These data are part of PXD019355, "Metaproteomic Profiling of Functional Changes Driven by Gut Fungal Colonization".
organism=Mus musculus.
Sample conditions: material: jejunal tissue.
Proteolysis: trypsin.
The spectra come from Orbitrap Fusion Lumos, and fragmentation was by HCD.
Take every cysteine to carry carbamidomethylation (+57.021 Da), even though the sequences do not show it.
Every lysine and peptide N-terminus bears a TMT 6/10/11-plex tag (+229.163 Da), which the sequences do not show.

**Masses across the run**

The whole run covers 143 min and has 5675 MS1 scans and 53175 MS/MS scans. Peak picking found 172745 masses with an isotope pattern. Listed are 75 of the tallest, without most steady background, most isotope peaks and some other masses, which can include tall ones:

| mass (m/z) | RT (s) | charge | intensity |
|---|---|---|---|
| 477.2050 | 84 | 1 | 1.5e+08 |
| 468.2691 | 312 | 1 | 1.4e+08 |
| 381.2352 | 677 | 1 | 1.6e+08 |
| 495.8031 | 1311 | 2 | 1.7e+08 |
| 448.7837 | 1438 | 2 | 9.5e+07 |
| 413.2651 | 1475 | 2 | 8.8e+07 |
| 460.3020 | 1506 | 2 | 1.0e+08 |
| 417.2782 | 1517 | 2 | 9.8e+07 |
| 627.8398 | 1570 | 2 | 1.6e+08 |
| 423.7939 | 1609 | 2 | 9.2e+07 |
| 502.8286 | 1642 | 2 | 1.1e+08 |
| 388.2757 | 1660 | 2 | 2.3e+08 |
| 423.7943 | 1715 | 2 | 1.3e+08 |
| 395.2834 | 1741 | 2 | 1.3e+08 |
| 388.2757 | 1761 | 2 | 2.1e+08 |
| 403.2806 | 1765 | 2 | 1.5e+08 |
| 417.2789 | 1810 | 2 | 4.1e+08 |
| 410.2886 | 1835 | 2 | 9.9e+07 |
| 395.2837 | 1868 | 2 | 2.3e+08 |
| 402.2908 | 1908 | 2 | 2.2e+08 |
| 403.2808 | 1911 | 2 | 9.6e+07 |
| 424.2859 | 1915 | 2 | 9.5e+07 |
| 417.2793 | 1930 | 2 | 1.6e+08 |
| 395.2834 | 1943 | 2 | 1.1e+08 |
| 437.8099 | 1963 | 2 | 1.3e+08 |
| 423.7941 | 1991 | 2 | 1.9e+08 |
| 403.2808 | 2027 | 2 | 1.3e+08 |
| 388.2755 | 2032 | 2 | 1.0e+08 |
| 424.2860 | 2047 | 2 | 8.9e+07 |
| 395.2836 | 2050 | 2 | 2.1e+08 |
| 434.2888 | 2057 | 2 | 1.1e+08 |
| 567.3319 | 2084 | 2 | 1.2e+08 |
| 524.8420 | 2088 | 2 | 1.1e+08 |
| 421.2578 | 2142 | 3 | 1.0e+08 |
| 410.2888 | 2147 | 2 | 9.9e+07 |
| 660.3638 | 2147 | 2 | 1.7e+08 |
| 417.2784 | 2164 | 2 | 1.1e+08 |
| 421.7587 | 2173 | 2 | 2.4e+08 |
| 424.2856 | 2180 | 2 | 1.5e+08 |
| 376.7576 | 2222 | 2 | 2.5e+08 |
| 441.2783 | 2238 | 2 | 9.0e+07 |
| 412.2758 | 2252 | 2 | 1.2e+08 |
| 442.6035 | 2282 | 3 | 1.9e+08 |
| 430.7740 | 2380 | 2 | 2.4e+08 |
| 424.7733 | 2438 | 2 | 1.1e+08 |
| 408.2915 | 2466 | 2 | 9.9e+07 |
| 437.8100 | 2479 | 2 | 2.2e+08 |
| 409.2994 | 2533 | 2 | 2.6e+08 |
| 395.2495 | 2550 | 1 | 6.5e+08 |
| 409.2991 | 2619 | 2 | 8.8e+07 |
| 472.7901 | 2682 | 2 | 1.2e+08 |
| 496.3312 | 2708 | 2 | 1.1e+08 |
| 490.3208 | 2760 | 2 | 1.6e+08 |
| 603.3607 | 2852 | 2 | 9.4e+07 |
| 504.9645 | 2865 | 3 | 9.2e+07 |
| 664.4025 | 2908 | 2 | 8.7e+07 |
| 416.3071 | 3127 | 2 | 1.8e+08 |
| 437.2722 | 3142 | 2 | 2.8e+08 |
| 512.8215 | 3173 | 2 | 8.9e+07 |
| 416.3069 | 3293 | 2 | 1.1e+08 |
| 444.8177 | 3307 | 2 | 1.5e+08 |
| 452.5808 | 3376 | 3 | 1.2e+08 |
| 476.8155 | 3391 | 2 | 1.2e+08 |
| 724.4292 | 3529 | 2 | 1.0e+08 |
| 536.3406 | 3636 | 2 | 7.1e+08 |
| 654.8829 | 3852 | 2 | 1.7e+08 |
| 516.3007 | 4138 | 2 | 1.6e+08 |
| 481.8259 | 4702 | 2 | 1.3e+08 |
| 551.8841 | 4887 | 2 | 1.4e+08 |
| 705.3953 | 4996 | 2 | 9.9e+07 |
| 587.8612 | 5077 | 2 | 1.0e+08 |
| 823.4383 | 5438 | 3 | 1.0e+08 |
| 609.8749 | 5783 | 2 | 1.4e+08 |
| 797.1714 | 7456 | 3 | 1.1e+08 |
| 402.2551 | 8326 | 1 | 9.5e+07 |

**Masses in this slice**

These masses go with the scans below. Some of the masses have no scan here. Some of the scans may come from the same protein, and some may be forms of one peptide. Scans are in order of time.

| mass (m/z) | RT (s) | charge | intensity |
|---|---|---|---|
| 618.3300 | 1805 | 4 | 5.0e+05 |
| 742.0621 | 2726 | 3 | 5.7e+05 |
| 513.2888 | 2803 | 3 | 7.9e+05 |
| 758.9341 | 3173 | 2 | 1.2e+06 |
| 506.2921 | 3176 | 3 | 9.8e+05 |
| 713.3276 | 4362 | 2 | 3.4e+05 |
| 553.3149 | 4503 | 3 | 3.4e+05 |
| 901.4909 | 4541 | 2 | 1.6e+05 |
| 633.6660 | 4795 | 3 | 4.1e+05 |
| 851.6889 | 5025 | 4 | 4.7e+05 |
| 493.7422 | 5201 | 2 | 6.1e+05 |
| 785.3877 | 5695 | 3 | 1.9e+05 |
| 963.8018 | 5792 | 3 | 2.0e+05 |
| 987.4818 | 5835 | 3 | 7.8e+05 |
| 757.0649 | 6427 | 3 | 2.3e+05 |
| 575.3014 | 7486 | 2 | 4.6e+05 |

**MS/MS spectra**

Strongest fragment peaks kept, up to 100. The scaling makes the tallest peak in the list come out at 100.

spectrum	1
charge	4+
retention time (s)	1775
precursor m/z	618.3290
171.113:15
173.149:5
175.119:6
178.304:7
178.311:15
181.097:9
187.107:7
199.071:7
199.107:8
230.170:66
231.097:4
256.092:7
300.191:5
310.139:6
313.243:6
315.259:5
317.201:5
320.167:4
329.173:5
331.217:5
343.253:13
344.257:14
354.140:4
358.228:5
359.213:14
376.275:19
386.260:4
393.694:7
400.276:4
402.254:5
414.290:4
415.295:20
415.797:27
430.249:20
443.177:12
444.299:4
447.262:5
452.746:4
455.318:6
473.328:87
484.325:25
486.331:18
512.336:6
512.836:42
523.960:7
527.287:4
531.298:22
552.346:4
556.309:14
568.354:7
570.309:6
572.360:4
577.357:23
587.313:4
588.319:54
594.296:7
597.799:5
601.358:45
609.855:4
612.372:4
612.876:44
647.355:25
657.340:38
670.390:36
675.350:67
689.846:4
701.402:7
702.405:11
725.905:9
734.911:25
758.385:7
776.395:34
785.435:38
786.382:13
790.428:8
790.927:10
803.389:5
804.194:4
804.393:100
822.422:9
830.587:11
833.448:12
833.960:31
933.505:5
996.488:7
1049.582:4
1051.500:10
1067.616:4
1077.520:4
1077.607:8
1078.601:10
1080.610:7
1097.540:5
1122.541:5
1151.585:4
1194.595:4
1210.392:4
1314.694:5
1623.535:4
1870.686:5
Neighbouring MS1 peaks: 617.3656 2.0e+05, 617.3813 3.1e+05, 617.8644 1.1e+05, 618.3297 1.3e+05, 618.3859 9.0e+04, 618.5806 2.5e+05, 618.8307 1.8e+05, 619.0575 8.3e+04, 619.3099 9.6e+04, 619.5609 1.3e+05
Best hit: EATGSEPTEDAEGHKPK
Conf.: confident, 99%
Close rivals: -
Peaks accounted for:
171.113 internal-PT-CO
181.097 internal-PT-H2O
199.107 internal-PT
230.170 whole tag
231.097 internal-TE
331.217 a1+
359.213 b1+
376.275 y1+
402.254 a2+
415.797 y3++
430.249 b2+
443.177 internal-PTED
447.262 y8+++
455.318 y2-H2O+
473.328 y2+
484.325 y4++
512.836 y5++
523.960 y10+++
531.298 b3+
552.346 internal-GHK
556.309 y11+++
568.354 y6-H2O++
570.309 b4-H2O+
577.357 y6++
588.319 b4+
612.876 y7++
647.355 a5+
657.340 b5-H2O+
670.390 y8++
675.350 b5+
725.905 y9-H2O++
734.911 y9++
776.395 a6+
785.435 y10++
786.382 b6-H2O+
804.393 b6+
830.587 y3+
833.960 y11++

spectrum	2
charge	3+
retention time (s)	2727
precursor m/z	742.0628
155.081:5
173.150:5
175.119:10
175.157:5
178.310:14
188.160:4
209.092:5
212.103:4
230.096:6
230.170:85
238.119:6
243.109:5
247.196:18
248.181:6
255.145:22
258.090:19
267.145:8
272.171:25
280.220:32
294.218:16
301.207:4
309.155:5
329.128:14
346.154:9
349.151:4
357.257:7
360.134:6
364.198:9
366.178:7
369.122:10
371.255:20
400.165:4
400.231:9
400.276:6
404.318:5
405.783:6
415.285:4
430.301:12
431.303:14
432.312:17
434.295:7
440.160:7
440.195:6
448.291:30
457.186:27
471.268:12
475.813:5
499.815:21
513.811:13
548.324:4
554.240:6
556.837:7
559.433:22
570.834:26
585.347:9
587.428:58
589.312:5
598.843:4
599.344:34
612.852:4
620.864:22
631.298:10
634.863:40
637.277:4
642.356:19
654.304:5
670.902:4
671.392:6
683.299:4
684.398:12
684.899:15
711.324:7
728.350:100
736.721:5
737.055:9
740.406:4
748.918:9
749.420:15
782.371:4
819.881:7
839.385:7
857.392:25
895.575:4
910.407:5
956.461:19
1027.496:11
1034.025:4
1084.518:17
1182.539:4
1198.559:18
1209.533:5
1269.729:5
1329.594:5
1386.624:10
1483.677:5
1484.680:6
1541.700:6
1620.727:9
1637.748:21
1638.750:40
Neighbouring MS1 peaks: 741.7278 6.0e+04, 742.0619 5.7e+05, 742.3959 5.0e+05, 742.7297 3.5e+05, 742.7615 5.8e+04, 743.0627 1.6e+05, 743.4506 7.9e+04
Best hit: KPGPGMNGAVEPCAQPR
Conf.: confident, 99%
Close rivals: -
Peaks accounted for:
155.081 internal-PG
175.119 y1+
212.103 internal-GPG
230.096 internal-PC-CO
230.170 whole tag
243.109 internal-NGA
255.145 y2-NH3+
258.090 internal-PC
272.171 y2+
294.218 b1++
309.155 internal-PGPG
329.128 internal-PCA
360.134 internal-CAQ
371.255 b3++
400.165 internal-PGMN
400.231 y3+
440.195 internal-PGPGM
448.291 b5++
457.186 internal-PCAQ
471.268 y4+
513.811 b6++
554.240 internal-PCAQP
559.433 a1+
570.834 b7++
587.428 b1+
599.344 b8++
631.298 y5+
634.863 b9++
684.398 b10++
684.899 b10++ M+1
711.324 y6-NH3+
728.350 y6+
740.406 b11-NH3++
748.918 b11++
749.420 b11++ M+1
839.385 y7-H2O+
857.392 y7+
895.575 b5+
956.461 y8+
1027.496 y9+
1084.518 y10+
1198.559 y11+
1329.594 y12+
1386.624 y13+
1483.677 y14+
1484.680 y14+ M+1
1620.727 y16-NH3+
1637.748 y16+
1638.750 y16+ M+1

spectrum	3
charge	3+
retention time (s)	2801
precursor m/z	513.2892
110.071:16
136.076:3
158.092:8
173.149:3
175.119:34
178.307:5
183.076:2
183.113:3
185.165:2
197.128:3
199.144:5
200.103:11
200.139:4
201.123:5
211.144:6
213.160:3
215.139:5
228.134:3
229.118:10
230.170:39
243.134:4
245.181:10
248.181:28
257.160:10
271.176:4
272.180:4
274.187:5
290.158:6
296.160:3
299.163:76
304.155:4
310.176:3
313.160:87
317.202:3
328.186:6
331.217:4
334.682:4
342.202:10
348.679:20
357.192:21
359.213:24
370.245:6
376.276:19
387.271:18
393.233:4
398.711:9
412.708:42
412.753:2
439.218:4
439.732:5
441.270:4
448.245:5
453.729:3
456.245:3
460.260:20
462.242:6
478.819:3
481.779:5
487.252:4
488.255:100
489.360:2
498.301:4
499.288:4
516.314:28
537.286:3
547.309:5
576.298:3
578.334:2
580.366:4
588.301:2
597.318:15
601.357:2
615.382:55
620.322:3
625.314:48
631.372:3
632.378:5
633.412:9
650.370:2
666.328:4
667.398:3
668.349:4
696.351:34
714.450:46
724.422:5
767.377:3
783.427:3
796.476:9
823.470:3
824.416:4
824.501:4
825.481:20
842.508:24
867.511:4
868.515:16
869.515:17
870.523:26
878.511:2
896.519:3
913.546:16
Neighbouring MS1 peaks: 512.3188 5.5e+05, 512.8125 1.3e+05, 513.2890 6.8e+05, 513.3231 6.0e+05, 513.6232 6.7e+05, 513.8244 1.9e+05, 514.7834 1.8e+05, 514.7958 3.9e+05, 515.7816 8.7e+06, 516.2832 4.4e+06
Best hit: EEHAQVVELVR
Conf.: confident, 99%
Close rivals: -
Peaks accounted for:
110.071 imm(H)
158.092 y1-NH3+
175.119 y1+
185.165 internal-LV-CO
199.144 internal-VV
200.103 internal-AQ
200.139 internal-QV-CO
201.123 internal-VE-CO
213.160 internal-LV
215.139 internal-EL-CO
228.134 internal-QV
229.118 internal-VE
230.170 whole tag
243.134 internal-EL
257.160 y2-NH3+
274.187 y2+
304.155 b3-H2O++
310.176 internal-VVE-H2O
313.160 b3++
328.186 internal-VVE
331.217 a1+
342.202 internal-VEL
348.679 b4++
359.213 b1+
370.245 y3-NH3+
387.271 y3+
412.708 b5++
412.753 y7-H2O++
441.270 internal-VVEL
453.729 b6-NH3++
456.245 internal-QVVE
460.260 a2+
462.242 b6++
488.255 b2+
498.301 y4-H2O+
499.288 y4-NH3+
516.314 y4+
576.298 b8++
597.318 a3+
615.382 y5+
625.314 b3+
696.351 b4+
714.450 y6+
824.416 b5+
824.501 y7-H2O+
825.481 y7-NH3+
842.508 y7+
896.519 y8-NH3+
913.546 y8+

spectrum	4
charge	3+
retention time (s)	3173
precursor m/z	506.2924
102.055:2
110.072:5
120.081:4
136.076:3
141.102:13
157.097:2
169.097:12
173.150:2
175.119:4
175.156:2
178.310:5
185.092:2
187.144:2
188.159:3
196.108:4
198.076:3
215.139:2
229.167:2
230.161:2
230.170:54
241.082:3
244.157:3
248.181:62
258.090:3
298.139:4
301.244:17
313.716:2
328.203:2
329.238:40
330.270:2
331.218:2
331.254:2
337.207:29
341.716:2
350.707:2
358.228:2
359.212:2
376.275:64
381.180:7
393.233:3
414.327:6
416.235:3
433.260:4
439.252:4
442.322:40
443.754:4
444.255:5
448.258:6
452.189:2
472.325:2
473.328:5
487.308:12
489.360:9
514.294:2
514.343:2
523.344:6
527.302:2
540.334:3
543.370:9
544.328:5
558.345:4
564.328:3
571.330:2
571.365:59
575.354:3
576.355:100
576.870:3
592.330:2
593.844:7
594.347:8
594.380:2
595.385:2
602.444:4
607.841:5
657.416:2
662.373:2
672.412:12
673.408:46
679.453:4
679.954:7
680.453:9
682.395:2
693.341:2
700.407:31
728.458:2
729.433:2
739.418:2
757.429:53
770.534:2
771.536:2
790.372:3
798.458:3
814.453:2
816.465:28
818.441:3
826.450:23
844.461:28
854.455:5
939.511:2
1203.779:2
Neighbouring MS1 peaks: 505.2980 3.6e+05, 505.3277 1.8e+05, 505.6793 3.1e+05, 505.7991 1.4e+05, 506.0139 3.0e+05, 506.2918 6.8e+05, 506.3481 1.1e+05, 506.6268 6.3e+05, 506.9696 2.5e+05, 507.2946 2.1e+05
Best hit: VIEEGSPAEK
Conf.: confident, 99%
Close rivals: -
Peaks accounted for:
102.055 imm(E)
141.102 internal-PA-CO
157.097 internal-SP-CO
169.097 internal-PA
185.092 internal-SP
230.170 whole tag
244.157 y2-H2O++
298.139 internal-PAE
301.244 a1+
328.203 y4-H2O++
329.238 b1+
337.207 y4++
376.275 y1+
414.327 a2+
442.322 b2+
487.308 y2-H2O+
543.370 a3+
558.345 y3-H2O+
571.365 b3+
576.355 y3+
672.412 a4+
673.408 y4+
682.395 b4-H2O+
700.407 b4+
729.433 a5+
739.418 b5-H2O+
757.429 b5+
816.465 a6+
826.450 b6-H2O+
844.461 b6+

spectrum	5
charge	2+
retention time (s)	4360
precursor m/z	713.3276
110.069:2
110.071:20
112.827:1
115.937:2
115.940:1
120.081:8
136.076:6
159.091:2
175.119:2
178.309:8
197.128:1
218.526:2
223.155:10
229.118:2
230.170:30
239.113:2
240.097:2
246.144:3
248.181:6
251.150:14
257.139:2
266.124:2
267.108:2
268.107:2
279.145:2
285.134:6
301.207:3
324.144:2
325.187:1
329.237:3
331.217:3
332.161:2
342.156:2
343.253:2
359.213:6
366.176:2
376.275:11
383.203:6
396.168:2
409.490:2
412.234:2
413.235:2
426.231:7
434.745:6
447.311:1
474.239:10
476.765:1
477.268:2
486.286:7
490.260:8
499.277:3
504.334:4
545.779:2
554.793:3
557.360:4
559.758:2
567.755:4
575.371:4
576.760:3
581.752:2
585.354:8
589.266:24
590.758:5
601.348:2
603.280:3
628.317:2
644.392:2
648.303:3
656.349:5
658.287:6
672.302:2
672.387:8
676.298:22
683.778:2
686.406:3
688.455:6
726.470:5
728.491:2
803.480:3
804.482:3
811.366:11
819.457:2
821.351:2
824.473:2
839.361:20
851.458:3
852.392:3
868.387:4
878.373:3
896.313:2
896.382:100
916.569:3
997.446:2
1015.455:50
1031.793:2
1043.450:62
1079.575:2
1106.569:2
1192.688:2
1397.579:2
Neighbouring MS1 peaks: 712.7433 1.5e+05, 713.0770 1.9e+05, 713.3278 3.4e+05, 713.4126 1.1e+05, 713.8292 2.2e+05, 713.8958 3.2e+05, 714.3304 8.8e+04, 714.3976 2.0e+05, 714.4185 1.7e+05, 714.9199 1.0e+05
Best hit: EDDSYGFHLN
Conf.: confident, 99%
Close rivals: -
Peaks accounted for:
110.071 imm(H)
120.081 imm(F)
136.076 imm(Y)
223.155 internal-HL-CO
229.118 y2-NH3+
230.170 whole tag
246.144 y2+
251.150 internal-HL
257.139 internal-FH-CO
285.134 internal-FH
331.217 a1+
342.156 internal-GFH
359.213 b1+
366.176 y3-NH3+
383.203 y3+
474.239 b2+
581.752 b8-H2O++
589.266 b3+
590.758 b8++
648.303 a4+
658.287 b4-H2O+
676.298 b4+
811.366 a5+
821.351 b5-H2O+
839.361 b5+
868.387 a6+
878.373 b6-H2O+
896.382 b6+
1015.455 a7+
1043.450 b7+

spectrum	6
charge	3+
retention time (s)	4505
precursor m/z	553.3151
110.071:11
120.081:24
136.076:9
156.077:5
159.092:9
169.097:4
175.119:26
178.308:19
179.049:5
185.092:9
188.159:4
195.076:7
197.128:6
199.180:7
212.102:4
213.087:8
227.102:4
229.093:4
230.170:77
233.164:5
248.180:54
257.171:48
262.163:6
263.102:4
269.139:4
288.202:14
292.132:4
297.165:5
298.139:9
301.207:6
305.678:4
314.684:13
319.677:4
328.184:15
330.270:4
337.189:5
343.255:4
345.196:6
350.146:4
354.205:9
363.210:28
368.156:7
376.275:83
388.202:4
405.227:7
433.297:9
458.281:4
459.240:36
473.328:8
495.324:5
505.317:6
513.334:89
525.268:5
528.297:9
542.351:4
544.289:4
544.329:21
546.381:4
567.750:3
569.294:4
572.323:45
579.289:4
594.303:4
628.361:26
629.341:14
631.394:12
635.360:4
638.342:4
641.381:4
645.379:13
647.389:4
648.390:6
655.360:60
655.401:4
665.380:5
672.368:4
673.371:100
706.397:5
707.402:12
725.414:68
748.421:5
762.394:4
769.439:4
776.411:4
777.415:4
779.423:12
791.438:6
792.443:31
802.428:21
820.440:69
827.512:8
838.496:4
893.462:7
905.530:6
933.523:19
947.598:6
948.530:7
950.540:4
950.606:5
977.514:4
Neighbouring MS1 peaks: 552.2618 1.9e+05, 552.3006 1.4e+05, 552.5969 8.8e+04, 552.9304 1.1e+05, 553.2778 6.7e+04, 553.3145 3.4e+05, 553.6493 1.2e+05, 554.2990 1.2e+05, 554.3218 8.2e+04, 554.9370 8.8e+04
Best hit: DNLTFLPDHK
Conf.: confident, 99%
Close rivals: -
Peaks accounted for:
110.071 imm(H)
120.081 imm(F)
185.092 internal-PD-CO
213.087 internal-PD
230.170 whole tag
257.171 y2++
305.678 y3-H2O++
314.684 y3++
345.196 b1+
350.146 internal-PDH
354.205 y4-H2O++
363.210 y4++
376.275 y1+
459.240 b2+
495.324 y2-H2O+
513.334 y2+
544.329 a3+
572.323 b3+
628.361 y3+
645.379 a4+
655.360 b4-H2O+
673.371 b4+
707.402 y4-H2O+
725.414 y4+
792.443 a5+
802.428 b5-H2O+
820.440 b5+
838.496 y5+
905.530 a6+
933.523 b6+

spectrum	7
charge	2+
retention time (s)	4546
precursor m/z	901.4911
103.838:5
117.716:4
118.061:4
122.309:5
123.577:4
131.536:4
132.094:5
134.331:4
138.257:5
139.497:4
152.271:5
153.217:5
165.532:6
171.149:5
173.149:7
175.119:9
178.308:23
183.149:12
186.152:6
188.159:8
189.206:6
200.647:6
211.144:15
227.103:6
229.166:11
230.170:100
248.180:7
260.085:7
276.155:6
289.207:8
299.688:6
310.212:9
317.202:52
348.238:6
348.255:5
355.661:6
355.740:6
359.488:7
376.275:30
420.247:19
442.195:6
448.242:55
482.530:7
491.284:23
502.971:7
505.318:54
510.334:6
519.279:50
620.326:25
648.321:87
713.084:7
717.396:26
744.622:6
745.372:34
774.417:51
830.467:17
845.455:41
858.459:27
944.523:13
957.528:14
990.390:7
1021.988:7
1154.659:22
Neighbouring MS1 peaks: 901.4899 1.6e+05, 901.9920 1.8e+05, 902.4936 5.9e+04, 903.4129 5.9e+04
Best hit: SMAEPLVAGPDEK
Conf.: confident, 99%
Close rivals: -
Peaks accounted for:
183.149 internal-PL-CO
211.144 internal-PL
227.103 internal-EP
230.170 whole tag
289.207 a1+
310.212 internal-PLV
317.202 b1+
376.275 y1+
420.247 a2+
448.242 b2+
491.284 a3+
505.318 y2+
519.279 b3+
620.326 a4+
648.321 b4+
717.396 y4+
745.372 b5+
774.417 y5+
830.467 a6+
845.455 y6+
858.459 b6+
944.523 y7+
957.528 b7+
1154.659 y9+

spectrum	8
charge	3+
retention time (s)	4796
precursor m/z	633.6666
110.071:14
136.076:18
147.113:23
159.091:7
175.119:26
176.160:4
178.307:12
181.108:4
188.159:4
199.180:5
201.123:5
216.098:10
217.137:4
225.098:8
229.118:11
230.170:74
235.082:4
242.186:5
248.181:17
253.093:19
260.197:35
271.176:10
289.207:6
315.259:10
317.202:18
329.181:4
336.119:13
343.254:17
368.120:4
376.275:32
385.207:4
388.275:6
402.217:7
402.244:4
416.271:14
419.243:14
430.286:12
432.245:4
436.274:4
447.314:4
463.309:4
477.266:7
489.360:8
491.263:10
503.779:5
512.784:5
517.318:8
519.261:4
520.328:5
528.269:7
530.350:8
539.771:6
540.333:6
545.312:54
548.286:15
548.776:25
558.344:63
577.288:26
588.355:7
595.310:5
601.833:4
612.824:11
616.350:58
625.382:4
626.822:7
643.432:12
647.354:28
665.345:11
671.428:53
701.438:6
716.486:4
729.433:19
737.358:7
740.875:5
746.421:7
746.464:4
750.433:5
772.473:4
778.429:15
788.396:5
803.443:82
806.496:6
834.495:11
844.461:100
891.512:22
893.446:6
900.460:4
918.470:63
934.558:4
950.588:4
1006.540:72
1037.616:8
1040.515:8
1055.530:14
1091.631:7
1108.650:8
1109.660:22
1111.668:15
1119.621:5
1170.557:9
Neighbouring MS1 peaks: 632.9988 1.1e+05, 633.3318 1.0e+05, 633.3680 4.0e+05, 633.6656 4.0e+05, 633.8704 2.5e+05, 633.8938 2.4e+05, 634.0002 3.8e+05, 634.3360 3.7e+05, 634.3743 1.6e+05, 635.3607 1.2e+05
Best hit: SVEALDHDGVVEMIR
Conf.: confident, 99%
Close rivals: -
Peaks accounted for:
110.071 imm(H)
175.119 y1+
201.123 internal-VE-CO
225.098 internal-DH-CO
229.118 internal-VE
230.170 whole tag
253.093 internal-DH
271.176 y2-NH3+
289.207 a1+
317.202 b1+
368.120 internal-DHD
385.207 internal-GVVE
388.275 a2+
402.217 y3-NH3+
416.271 b2+
419.243 y3+
491.263 b7++
517.318 a3+
519.261 y9-H2O++
528.269 y9++
539.771 b8-H2O++
545.312 b3+
548.286 y4+
548.776 b8++
577.288 b9++
588.355 a4+
616.350 b4+
626.822 b10++
647.354 y5+
701.438 a5+
729.433 b5+
740.875 b12++
746.421 y6+
803.443 y7+
844.461 b6+
900.460 y8-H2O+
918.470 y8+
1055.530 y9+
1170.557 y10+

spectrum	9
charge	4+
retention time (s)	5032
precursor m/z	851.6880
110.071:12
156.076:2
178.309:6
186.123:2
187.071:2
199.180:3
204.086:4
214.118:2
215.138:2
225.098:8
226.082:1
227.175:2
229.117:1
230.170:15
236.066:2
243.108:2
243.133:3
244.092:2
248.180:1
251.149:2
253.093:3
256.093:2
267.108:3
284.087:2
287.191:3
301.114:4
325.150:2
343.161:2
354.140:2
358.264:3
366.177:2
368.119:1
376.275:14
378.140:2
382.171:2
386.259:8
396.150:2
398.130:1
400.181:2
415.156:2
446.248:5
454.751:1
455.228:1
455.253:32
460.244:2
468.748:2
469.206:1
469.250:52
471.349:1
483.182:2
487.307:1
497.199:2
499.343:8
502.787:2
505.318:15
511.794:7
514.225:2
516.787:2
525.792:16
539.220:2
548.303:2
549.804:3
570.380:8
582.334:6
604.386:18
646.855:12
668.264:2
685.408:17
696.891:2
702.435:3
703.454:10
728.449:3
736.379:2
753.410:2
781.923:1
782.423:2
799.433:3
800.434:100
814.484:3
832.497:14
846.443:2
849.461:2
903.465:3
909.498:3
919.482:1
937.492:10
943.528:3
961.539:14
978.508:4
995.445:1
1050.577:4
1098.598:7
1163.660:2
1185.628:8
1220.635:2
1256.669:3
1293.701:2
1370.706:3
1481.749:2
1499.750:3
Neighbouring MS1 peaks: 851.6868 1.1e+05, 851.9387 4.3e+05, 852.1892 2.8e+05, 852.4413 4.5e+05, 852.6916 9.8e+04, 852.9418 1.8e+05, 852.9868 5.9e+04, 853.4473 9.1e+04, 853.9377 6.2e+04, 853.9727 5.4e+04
Best hit: GVLADDHLIEVNGENVENASHEEVVEK
Conf.: confident, 99%
Close rivals: -
Peaks accounted for:
110.071 imm(H)
186.123 internal-VN-CO
187.071 internal-AD
199.180 internal-LI-CO
214.118 internal-VN
215.138 internal-IE-CO
225.098 internal-SH
226.082 internal-EN-H2O
227.175 internal-LI
229.117 internal-EV
230.170 whole tag
243.133 internal-IE
244.092 internal-EN
251.149 internal-HL
253.093 internal-DH
267.108 internal-HE
287.191 b1+
301.114 internal-NGE
325.150 internal-EVN-H2O
343.161 internal-EVN
354.140 internal-SHE
358.264 a2+
366.177 internal-DHL
368.119 internal-DDH
376.275 y1+
378.140 internal-HEE-H2O
386.259 b2+
396.150 internal-HEE
400.181 internal-EVNG
415.156 internal-NGEN
460.244 b7-H2O++
469.250 b7++
471.349 a3+
483.182 internal-SHEE
487.307 y2-H2O+
499.343 b3+
505.318 y2+
516.787 b8-H2O++
525.792 b8++
549.804 y7++
570.380 b4+
582.334 b9++
604.386 y3+
646.855 b10++
685.408 b5+
703.454 y4+
753.410 b12++
781.923 b13++
782.423 b6-H2O+
800.434 b6+
814.484 y5-H2O+
832.497 y5+
846.443 b14++
903.465 b15++
909.498 a7+
919.482 b7-H2O+
937.492 b7+
943.528 y6-H2O+
961.539 y6+
1050.577 b8+
1098.598 y7+
1163.660 b9+
1185.628 y8+
1256.669 y9+
1370.706 y10+
1481.749 y11-H2O+
1499.750 y11+

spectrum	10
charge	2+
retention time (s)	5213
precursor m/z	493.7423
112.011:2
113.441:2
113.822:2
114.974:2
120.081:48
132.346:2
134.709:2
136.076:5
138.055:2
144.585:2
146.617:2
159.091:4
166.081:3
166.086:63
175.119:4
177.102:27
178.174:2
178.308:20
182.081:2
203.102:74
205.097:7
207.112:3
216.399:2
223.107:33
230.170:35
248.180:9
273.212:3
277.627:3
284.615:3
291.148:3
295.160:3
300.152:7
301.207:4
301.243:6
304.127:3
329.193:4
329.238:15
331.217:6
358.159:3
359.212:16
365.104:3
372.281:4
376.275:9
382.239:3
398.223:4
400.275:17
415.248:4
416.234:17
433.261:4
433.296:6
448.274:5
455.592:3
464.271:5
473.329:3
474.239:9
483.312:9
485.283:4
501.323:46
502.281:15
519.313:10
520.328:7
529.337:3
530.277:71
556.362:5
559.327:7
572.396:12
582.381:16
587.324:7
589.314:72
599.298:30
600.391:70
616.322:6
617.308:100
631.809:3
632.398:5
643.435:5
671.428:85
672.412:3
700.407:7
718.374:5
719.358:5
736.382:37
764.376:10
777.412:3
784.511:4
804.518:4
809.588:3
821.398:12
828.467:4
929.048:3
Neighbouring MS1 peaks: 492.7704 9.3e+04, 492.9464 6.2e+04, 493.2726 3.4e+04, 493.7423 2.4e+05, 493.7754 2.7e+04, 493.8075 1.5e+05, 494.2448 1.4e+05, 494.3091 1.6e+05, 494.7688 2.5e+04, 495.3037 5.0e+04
Best hit: EGNSFGF
Conf.: confident, 98%
Close rivals: -
Peaks accounted for:
120.081 imm(F)
166.086 y1+
205.097 y2-H2O+
223.107 y2+
230.170 whole tag
331.217 a1+
359.212 b1+
398.223 b2-H2O+
416.234 b2+
502.281 a3+
530.277 b3+
589.314 a4+
599.298 b4-H2O+
617.308 b4+
736.382 a5+
764.376 b5+
821.398 b6+

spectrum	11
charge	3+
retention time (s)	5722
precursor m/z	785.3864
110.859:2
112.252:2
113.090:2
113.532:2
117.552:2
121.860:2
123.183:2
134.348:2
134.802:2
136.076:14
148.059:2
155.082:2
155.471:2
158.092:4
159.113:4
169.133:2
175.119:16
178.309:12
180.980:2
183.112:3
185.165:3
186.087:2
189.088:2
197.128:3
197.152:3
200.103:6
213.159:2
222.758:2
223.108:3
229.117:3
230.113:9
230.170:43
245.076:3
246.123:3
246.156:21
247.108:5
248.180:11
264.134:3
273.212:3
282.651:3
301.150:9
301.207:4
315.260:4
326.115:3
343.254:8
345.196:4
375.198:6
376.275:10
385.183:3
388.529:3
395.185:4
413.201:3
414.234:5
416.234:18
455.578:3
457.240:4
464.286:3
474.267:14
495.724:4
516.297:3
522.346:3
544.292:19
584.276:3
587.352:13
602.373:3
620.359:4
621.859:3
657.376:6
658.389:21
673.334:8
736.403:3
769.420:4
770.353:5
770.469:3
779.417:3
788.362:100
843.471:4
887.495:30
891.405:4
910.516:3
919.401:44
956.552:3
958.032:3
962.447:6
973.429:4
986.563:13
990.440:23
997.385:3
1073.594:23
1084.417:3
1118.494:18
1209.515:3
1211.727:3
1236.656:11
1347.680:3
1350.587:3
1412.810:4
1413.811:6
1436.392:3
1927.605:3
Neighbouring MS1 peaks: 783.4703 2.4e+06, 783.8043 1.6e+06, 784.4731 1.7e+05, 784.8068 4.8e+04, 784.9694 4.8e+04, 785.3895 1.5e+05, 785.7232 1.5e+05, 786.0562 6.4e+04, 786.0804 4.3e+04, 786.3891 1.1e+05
Best hit: ADQEDMAQYSVTQAIVEAR
Conf.: confident, 99%
Close rivals: -
Peaks accounted for:
136.076 imm(Y)
158.092 y1-NH3+
175.119 y1+
185.165 internal-IV-CO
200.103 internal-AQ
213.159 internal-IV
229.117 internal-VE
230.113 internal-TQ
230.170 whole tag
245.076 internal-ED
246.156 y2+
273.212 a1+
301.150 internal-TQA
301.207 b1+
375.198 y3+
414.234 internal-TQAI
416.234 b2+
457.240 y4-NH3+
474.267 y4+
516.297 a3+
544.292 b3+
587.352 y5+
658.389 y6+
673.334 b4+
769.420 y7-NH3+
770.353 b5-H2O+
788.362 b5+
887.495 y8+
891.405 a6+
919.401 b6+
962.447 a7+
986.563 y9+
990.440 b7+
1073.594 y10+
1118.494 b8+
1236.656 y11+
1347.680 y12-NH3+
1350.587 b10-H2O+

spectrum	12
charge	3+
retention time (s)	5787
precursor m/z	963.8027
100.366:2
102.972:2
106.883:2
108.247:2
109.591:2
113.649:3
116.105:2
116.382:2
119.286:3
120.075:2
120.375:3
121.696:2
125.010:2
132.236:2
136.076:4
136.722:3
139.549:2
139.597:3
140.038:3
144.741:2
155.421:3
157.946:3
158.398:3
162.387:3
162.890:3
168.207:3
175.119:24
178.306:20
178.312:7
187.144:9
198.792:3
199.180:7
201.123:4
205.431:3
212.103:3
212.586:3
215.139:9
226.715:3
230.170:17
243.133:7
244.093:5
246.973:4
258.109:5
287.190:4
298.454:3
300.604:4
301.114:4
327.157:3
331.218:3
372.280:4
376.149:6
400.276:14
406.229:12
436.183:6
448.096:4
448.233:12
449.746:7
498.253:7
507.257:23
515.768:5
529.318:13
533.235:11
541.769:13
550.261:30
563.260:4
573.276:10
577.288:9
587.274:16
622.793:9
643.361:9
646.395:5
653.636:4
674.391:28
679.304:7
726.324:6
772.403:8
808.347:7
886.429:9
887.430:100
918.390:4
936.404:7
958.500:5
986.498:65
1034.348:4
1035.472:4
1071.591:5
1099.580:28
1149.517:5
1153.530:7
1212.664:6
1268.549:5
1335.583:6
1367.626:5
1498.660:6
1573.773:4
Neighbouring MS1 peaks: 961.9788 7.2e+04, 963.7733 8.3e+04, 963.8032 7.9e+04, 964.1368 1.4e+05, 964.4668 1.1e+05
Best hit: GLENEDVIIEVNGENVQEEPYDR
Conf.: confident, 99%
Close rivals: -
Peaks accounted for:
136.076 imm(Y)
175.119 y1+
215.139 internal-LE-CO
230.170 whole tag
243.133 internal-LE
244.093 internal-EN
258.109 internal-QE
287.190 b1+
301.114 internal-NGE
372.280 a2+
376.149 internal-PYD
400.276 b2+
436.183 y3-NH3+
529.318 b3+
533.235 y4-NH3+
550.261 y4+
643.361 b4+
679.304 y5+
772.403 b5+
808.347 y6+
887.430 b6+
918.390 y7-H2O+
936.404 y7+
958.500 a7+
986.498 b7+
1035.472 y8+
1071.591 a8+
1099.580 b8+
1149.517 y9+
1212.664 b9+
1335.583 y11+

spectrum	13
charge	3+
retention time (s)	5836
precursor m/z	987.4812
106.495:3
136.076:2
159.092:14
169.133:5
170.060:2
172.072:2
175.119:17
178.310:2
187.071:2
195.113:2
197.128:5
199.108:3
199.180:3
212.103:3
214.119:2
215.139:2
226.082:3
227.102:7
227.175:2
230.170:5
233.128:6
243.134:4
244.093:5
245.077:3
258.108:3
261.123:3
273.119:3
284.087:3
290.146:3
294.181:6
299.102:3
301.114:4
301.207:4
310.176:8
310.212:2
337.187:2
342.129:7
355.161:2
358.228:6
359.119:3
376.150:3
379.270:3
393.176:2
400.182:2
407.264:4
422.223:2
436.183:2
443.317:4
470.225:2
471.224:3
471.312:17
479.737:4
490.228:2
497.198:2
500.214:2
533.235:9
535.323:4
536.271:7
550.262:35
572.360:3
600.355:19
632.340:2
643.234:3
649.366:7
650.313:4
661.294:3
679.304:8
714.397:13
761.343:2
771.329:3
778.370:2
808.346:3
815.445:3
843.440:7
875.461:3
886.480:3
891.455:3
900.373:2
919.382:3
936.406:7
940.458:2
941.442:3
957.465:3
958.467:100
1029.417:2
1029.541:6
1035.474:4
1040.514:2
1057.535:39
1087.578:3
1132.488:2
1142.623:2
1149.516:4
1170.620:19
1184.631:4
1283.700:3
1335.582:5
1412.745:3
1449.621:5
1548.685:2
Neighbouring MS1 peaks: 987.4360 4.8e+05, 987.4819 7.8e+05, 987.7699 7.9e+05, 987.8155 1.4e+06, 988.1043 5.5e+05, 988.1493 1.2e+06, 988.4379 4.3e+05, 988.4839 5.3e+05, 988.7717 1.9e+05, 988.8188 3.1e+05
Relative to scan 12, the neutral mass is about 71.04 Da heavier. The peaks in common include that scan's y1+, y4+, y5+, y6+, y7+, y8+, y9+ and y11+. Shifted by that mass: scan 12's b1+ to 358.228 (b2+ here), b2+ to 471.312 (b3+ here), b3+ to 600.355 (b4+ here), b4+ to 714.397 (b5+ here), b5+ to 843.440 (b6+ here).
Best hit: AGLENEDVIIEVNGENVQEEPYDR
Conf.: confident, 99%
Close rivals: -
Peaks accounted for:
136.076 imm(Y)
172.072 internal-NG
175.119 y1+
187.071 internal-GE
199.108 internal-EP-CO
199.180 internal-II-CO
214.119 internal-VN
215.139 internal-LE-CO
226.082 internal-EN-H2O
227.102 internal-EP
227.175 internal-II
230.170 whole tag
233.128 internal-PY-CO
243.134 internal-LE
244.093 internal-EN
245.077 internal-ED
258.108 internal-QE
261.123 internal-PY
273.119 y2-NH3+
290.146 y2+
301.114 internal-NGE
301.207 b1+
358.228 b2+
359.119 internal-NED
376.150 internal-PYD
400.182 internal-EVNG
436.183 y3-NH3+
443.317 a3+
471.312 b3+
533.235 y4-NH3+
550.262 y4+
572.360 a4+
600.355 b4+
661.294 y5-H2O+
679.304 y5+
714.397 b5+
808.346 y6+
815.445 a6+
843.440 b6+
919.382 y7-NH3+
936.406 y7+
940.458 b7-H2O+
941.442 b7-NH3+
958.467 b7+
1029.541 a8+
1035.474 y8+
1040.514 b8-NH3+
1057.535 b8+
1132.488 y9-NH3+
1142.623 a9+
1149.516 y9+
1170.620 b9+
1283.700 b10+
1335.582 y11+
1412.745 b11+
1449.621 y12+
1548.685 y13+

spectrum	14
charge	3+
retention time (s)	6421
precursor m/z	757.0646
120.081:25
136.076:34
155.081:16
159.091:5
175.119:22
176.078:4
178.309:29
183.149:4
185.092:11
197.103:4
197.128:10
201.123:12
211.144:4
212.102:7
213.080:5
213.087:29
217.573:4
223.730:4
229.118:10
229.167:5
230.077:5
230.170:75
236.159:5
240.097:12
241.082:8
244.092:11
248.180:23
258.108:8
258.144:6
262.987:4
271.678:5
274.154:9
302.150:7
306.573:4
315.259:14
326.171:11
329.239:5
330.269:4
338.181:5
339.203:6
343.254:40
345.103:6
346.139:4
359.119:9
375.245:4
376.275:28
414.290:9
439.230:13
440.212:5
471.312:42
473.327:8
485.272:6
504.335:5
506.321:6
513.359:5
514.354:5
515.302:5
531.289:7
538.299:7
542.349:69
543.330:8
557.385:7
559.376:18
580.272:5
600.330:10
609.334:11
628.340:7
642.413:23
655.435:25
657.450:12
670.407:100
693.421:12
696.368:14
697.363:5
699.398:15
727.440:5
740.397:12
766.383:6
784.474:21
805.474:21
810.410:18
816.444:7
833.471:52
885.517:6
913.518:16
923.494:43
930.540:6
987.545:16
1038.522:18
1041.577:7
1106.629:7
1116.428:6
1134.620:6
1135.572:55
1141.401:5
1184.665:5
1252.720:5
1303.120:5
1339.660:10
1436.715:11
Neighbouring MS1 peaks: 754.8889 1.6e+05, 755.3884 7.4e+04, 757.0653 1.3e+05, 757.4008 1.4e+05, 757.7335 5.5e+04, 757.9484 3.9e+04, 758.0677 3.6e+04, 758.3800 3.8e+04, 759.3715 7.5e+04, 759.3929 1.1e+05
Best hit: IQAQYPGFPDLNSAVTYR
Conf.: confident, 99%
Close rivals: -
Peaks accounted for:
120.081 imm(F)
136.076 imm(Y)
155.081 internal-PG
175.119 y1+
185.092 internal-PD-CO
201.123 internal-VT
213.087 internal-PD
229.118 internal-DL
230.170 whole tag
258.144 internal-SAV
302.150 internal-PGF
315.259 a1+
326.171 internal-PDL
338.181 y2+
343.254 b1+
439.230 y3+
440.212 internal-PDLN
471.312 b2+
514.354 a3+
538.299 y4+
542.349 b3+
609.334 y5+
642.413 a4+
670.407 b4+
696.368 y6+
805.474 a5+
810.410 y7+
816.444 b5-NH3+
833.471 b5+
923.494 y8+
987.545 b7+
1038.522 y9+
1134.620 b8+
1135.572 y10+
1339.660 y12+
1436.715 y13+

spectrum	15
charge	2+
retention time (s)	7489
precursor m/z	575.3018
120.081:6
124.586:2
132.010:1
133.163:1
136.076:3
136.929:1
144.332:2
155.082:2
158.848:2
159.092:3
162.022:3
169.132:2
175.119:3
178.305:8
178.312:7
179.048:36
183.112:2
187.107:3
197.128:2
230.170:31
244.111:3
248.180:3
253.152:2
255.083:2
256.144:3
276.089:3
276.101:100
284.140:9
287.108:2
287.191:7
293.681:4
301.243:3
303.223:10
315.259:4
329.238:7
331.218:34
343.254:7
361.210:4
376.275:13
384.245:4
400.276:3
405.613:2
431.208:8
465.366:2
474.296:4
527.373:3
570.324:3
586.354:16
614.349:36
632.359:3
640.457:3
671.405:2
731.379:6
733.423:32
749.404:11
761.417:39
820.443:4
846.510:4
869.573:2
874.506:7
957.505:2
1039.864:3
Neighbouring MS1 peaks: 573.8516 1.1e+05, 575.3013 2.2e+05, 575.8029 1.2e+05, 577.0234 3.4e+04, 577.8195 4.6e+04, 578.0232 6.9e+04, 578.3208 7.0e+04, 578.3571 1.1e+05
Best hit: TPWFLPC
Conf.: probable, 90%
Close rivals: -
Peaks accounted for:
120.081 imm(F)
159.092 imm(W)
179.048 y1+
230.170 whole tag
256.144 internal-PW-CO
276.101 y2+
284.140 internal-PW
303.223 a1+
331.218 b1+
400.276 a2+
431.208 internal-PWF
586.354 a3+
614.349 b3+
733.423 a4+
761.417 b4+
846.510 a5+
874.506 b5+

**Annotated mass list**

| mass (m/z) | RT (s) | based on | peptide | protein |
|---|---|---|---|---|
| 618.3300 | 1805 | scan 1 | EATGSEPTEDAEGHKPK | Pdzk1 |
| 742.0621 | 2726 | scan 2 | KPGPGMNGAVEPCAQPR | Pdzk1 |
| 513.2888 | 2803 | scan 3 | EEHAQVVELVR | Pdzk1 |
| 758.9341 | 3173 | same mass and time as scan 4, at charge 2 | VIEEGSPAEK | Pdzk1 |
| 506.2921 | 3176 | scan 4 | VIEEGSPAEK | Pdzk1 |
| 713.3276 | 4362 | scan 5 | EDDSYGFHLN | Pdzk1 |
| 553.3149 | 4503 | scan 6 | DNLTFLPDHK | Cdhr5 |
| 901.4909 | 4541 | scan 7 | SMAEPLVAGPDEK | Pdzk1 |
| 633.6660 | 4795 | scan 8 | SVEALDHDGVVEMIR | Pdzk1 |
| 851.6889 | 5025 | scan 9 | GVLADDHLIEVNGENVENASHEEVVEK | Pdzk1 |
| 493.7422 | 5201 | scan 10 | EGNSFGF | Pdzk1 |
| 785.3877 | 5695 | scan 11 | ADQEDMAQYSVTQAIVEAR | Cdhr5 |
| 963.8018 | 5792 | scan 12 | GLENEDVIIEVNGENVQEEPYDR | Pdzk1 |
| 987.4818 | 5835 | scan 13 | AGLENEDVIIEVNGENVQEEPYDR | Pdzk1 |
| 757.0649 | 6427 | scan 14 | IQAQYPGFPDLNSAVTYR | Cdhr5 |
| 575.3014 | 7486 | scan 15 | TPWFLPC | Cdhr5 |

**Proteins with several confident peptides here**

- Scans 1, 2, 3, 4, 5, 7, 8, 9, 10, 12 and 13: 11 peptides of Na(+)/H(+) exchange regulatory cofactor NHE-RF3 (Pdzk1, Q9JIL4). These scans cover residues 37-46, 66-76, 118-134, 141-147, 173-199, 295-309, 361-377, 384-393, 415-438 and 473-485 of its 519 residues.
- Scans 6, 11, 14 and 15: 4 peptides of Cadherin-related family member 5 (Cdhr5, Q8VHF2). These scans cover residues 237-243, 330-348, 388-405 and 686-695 of its 831 residues.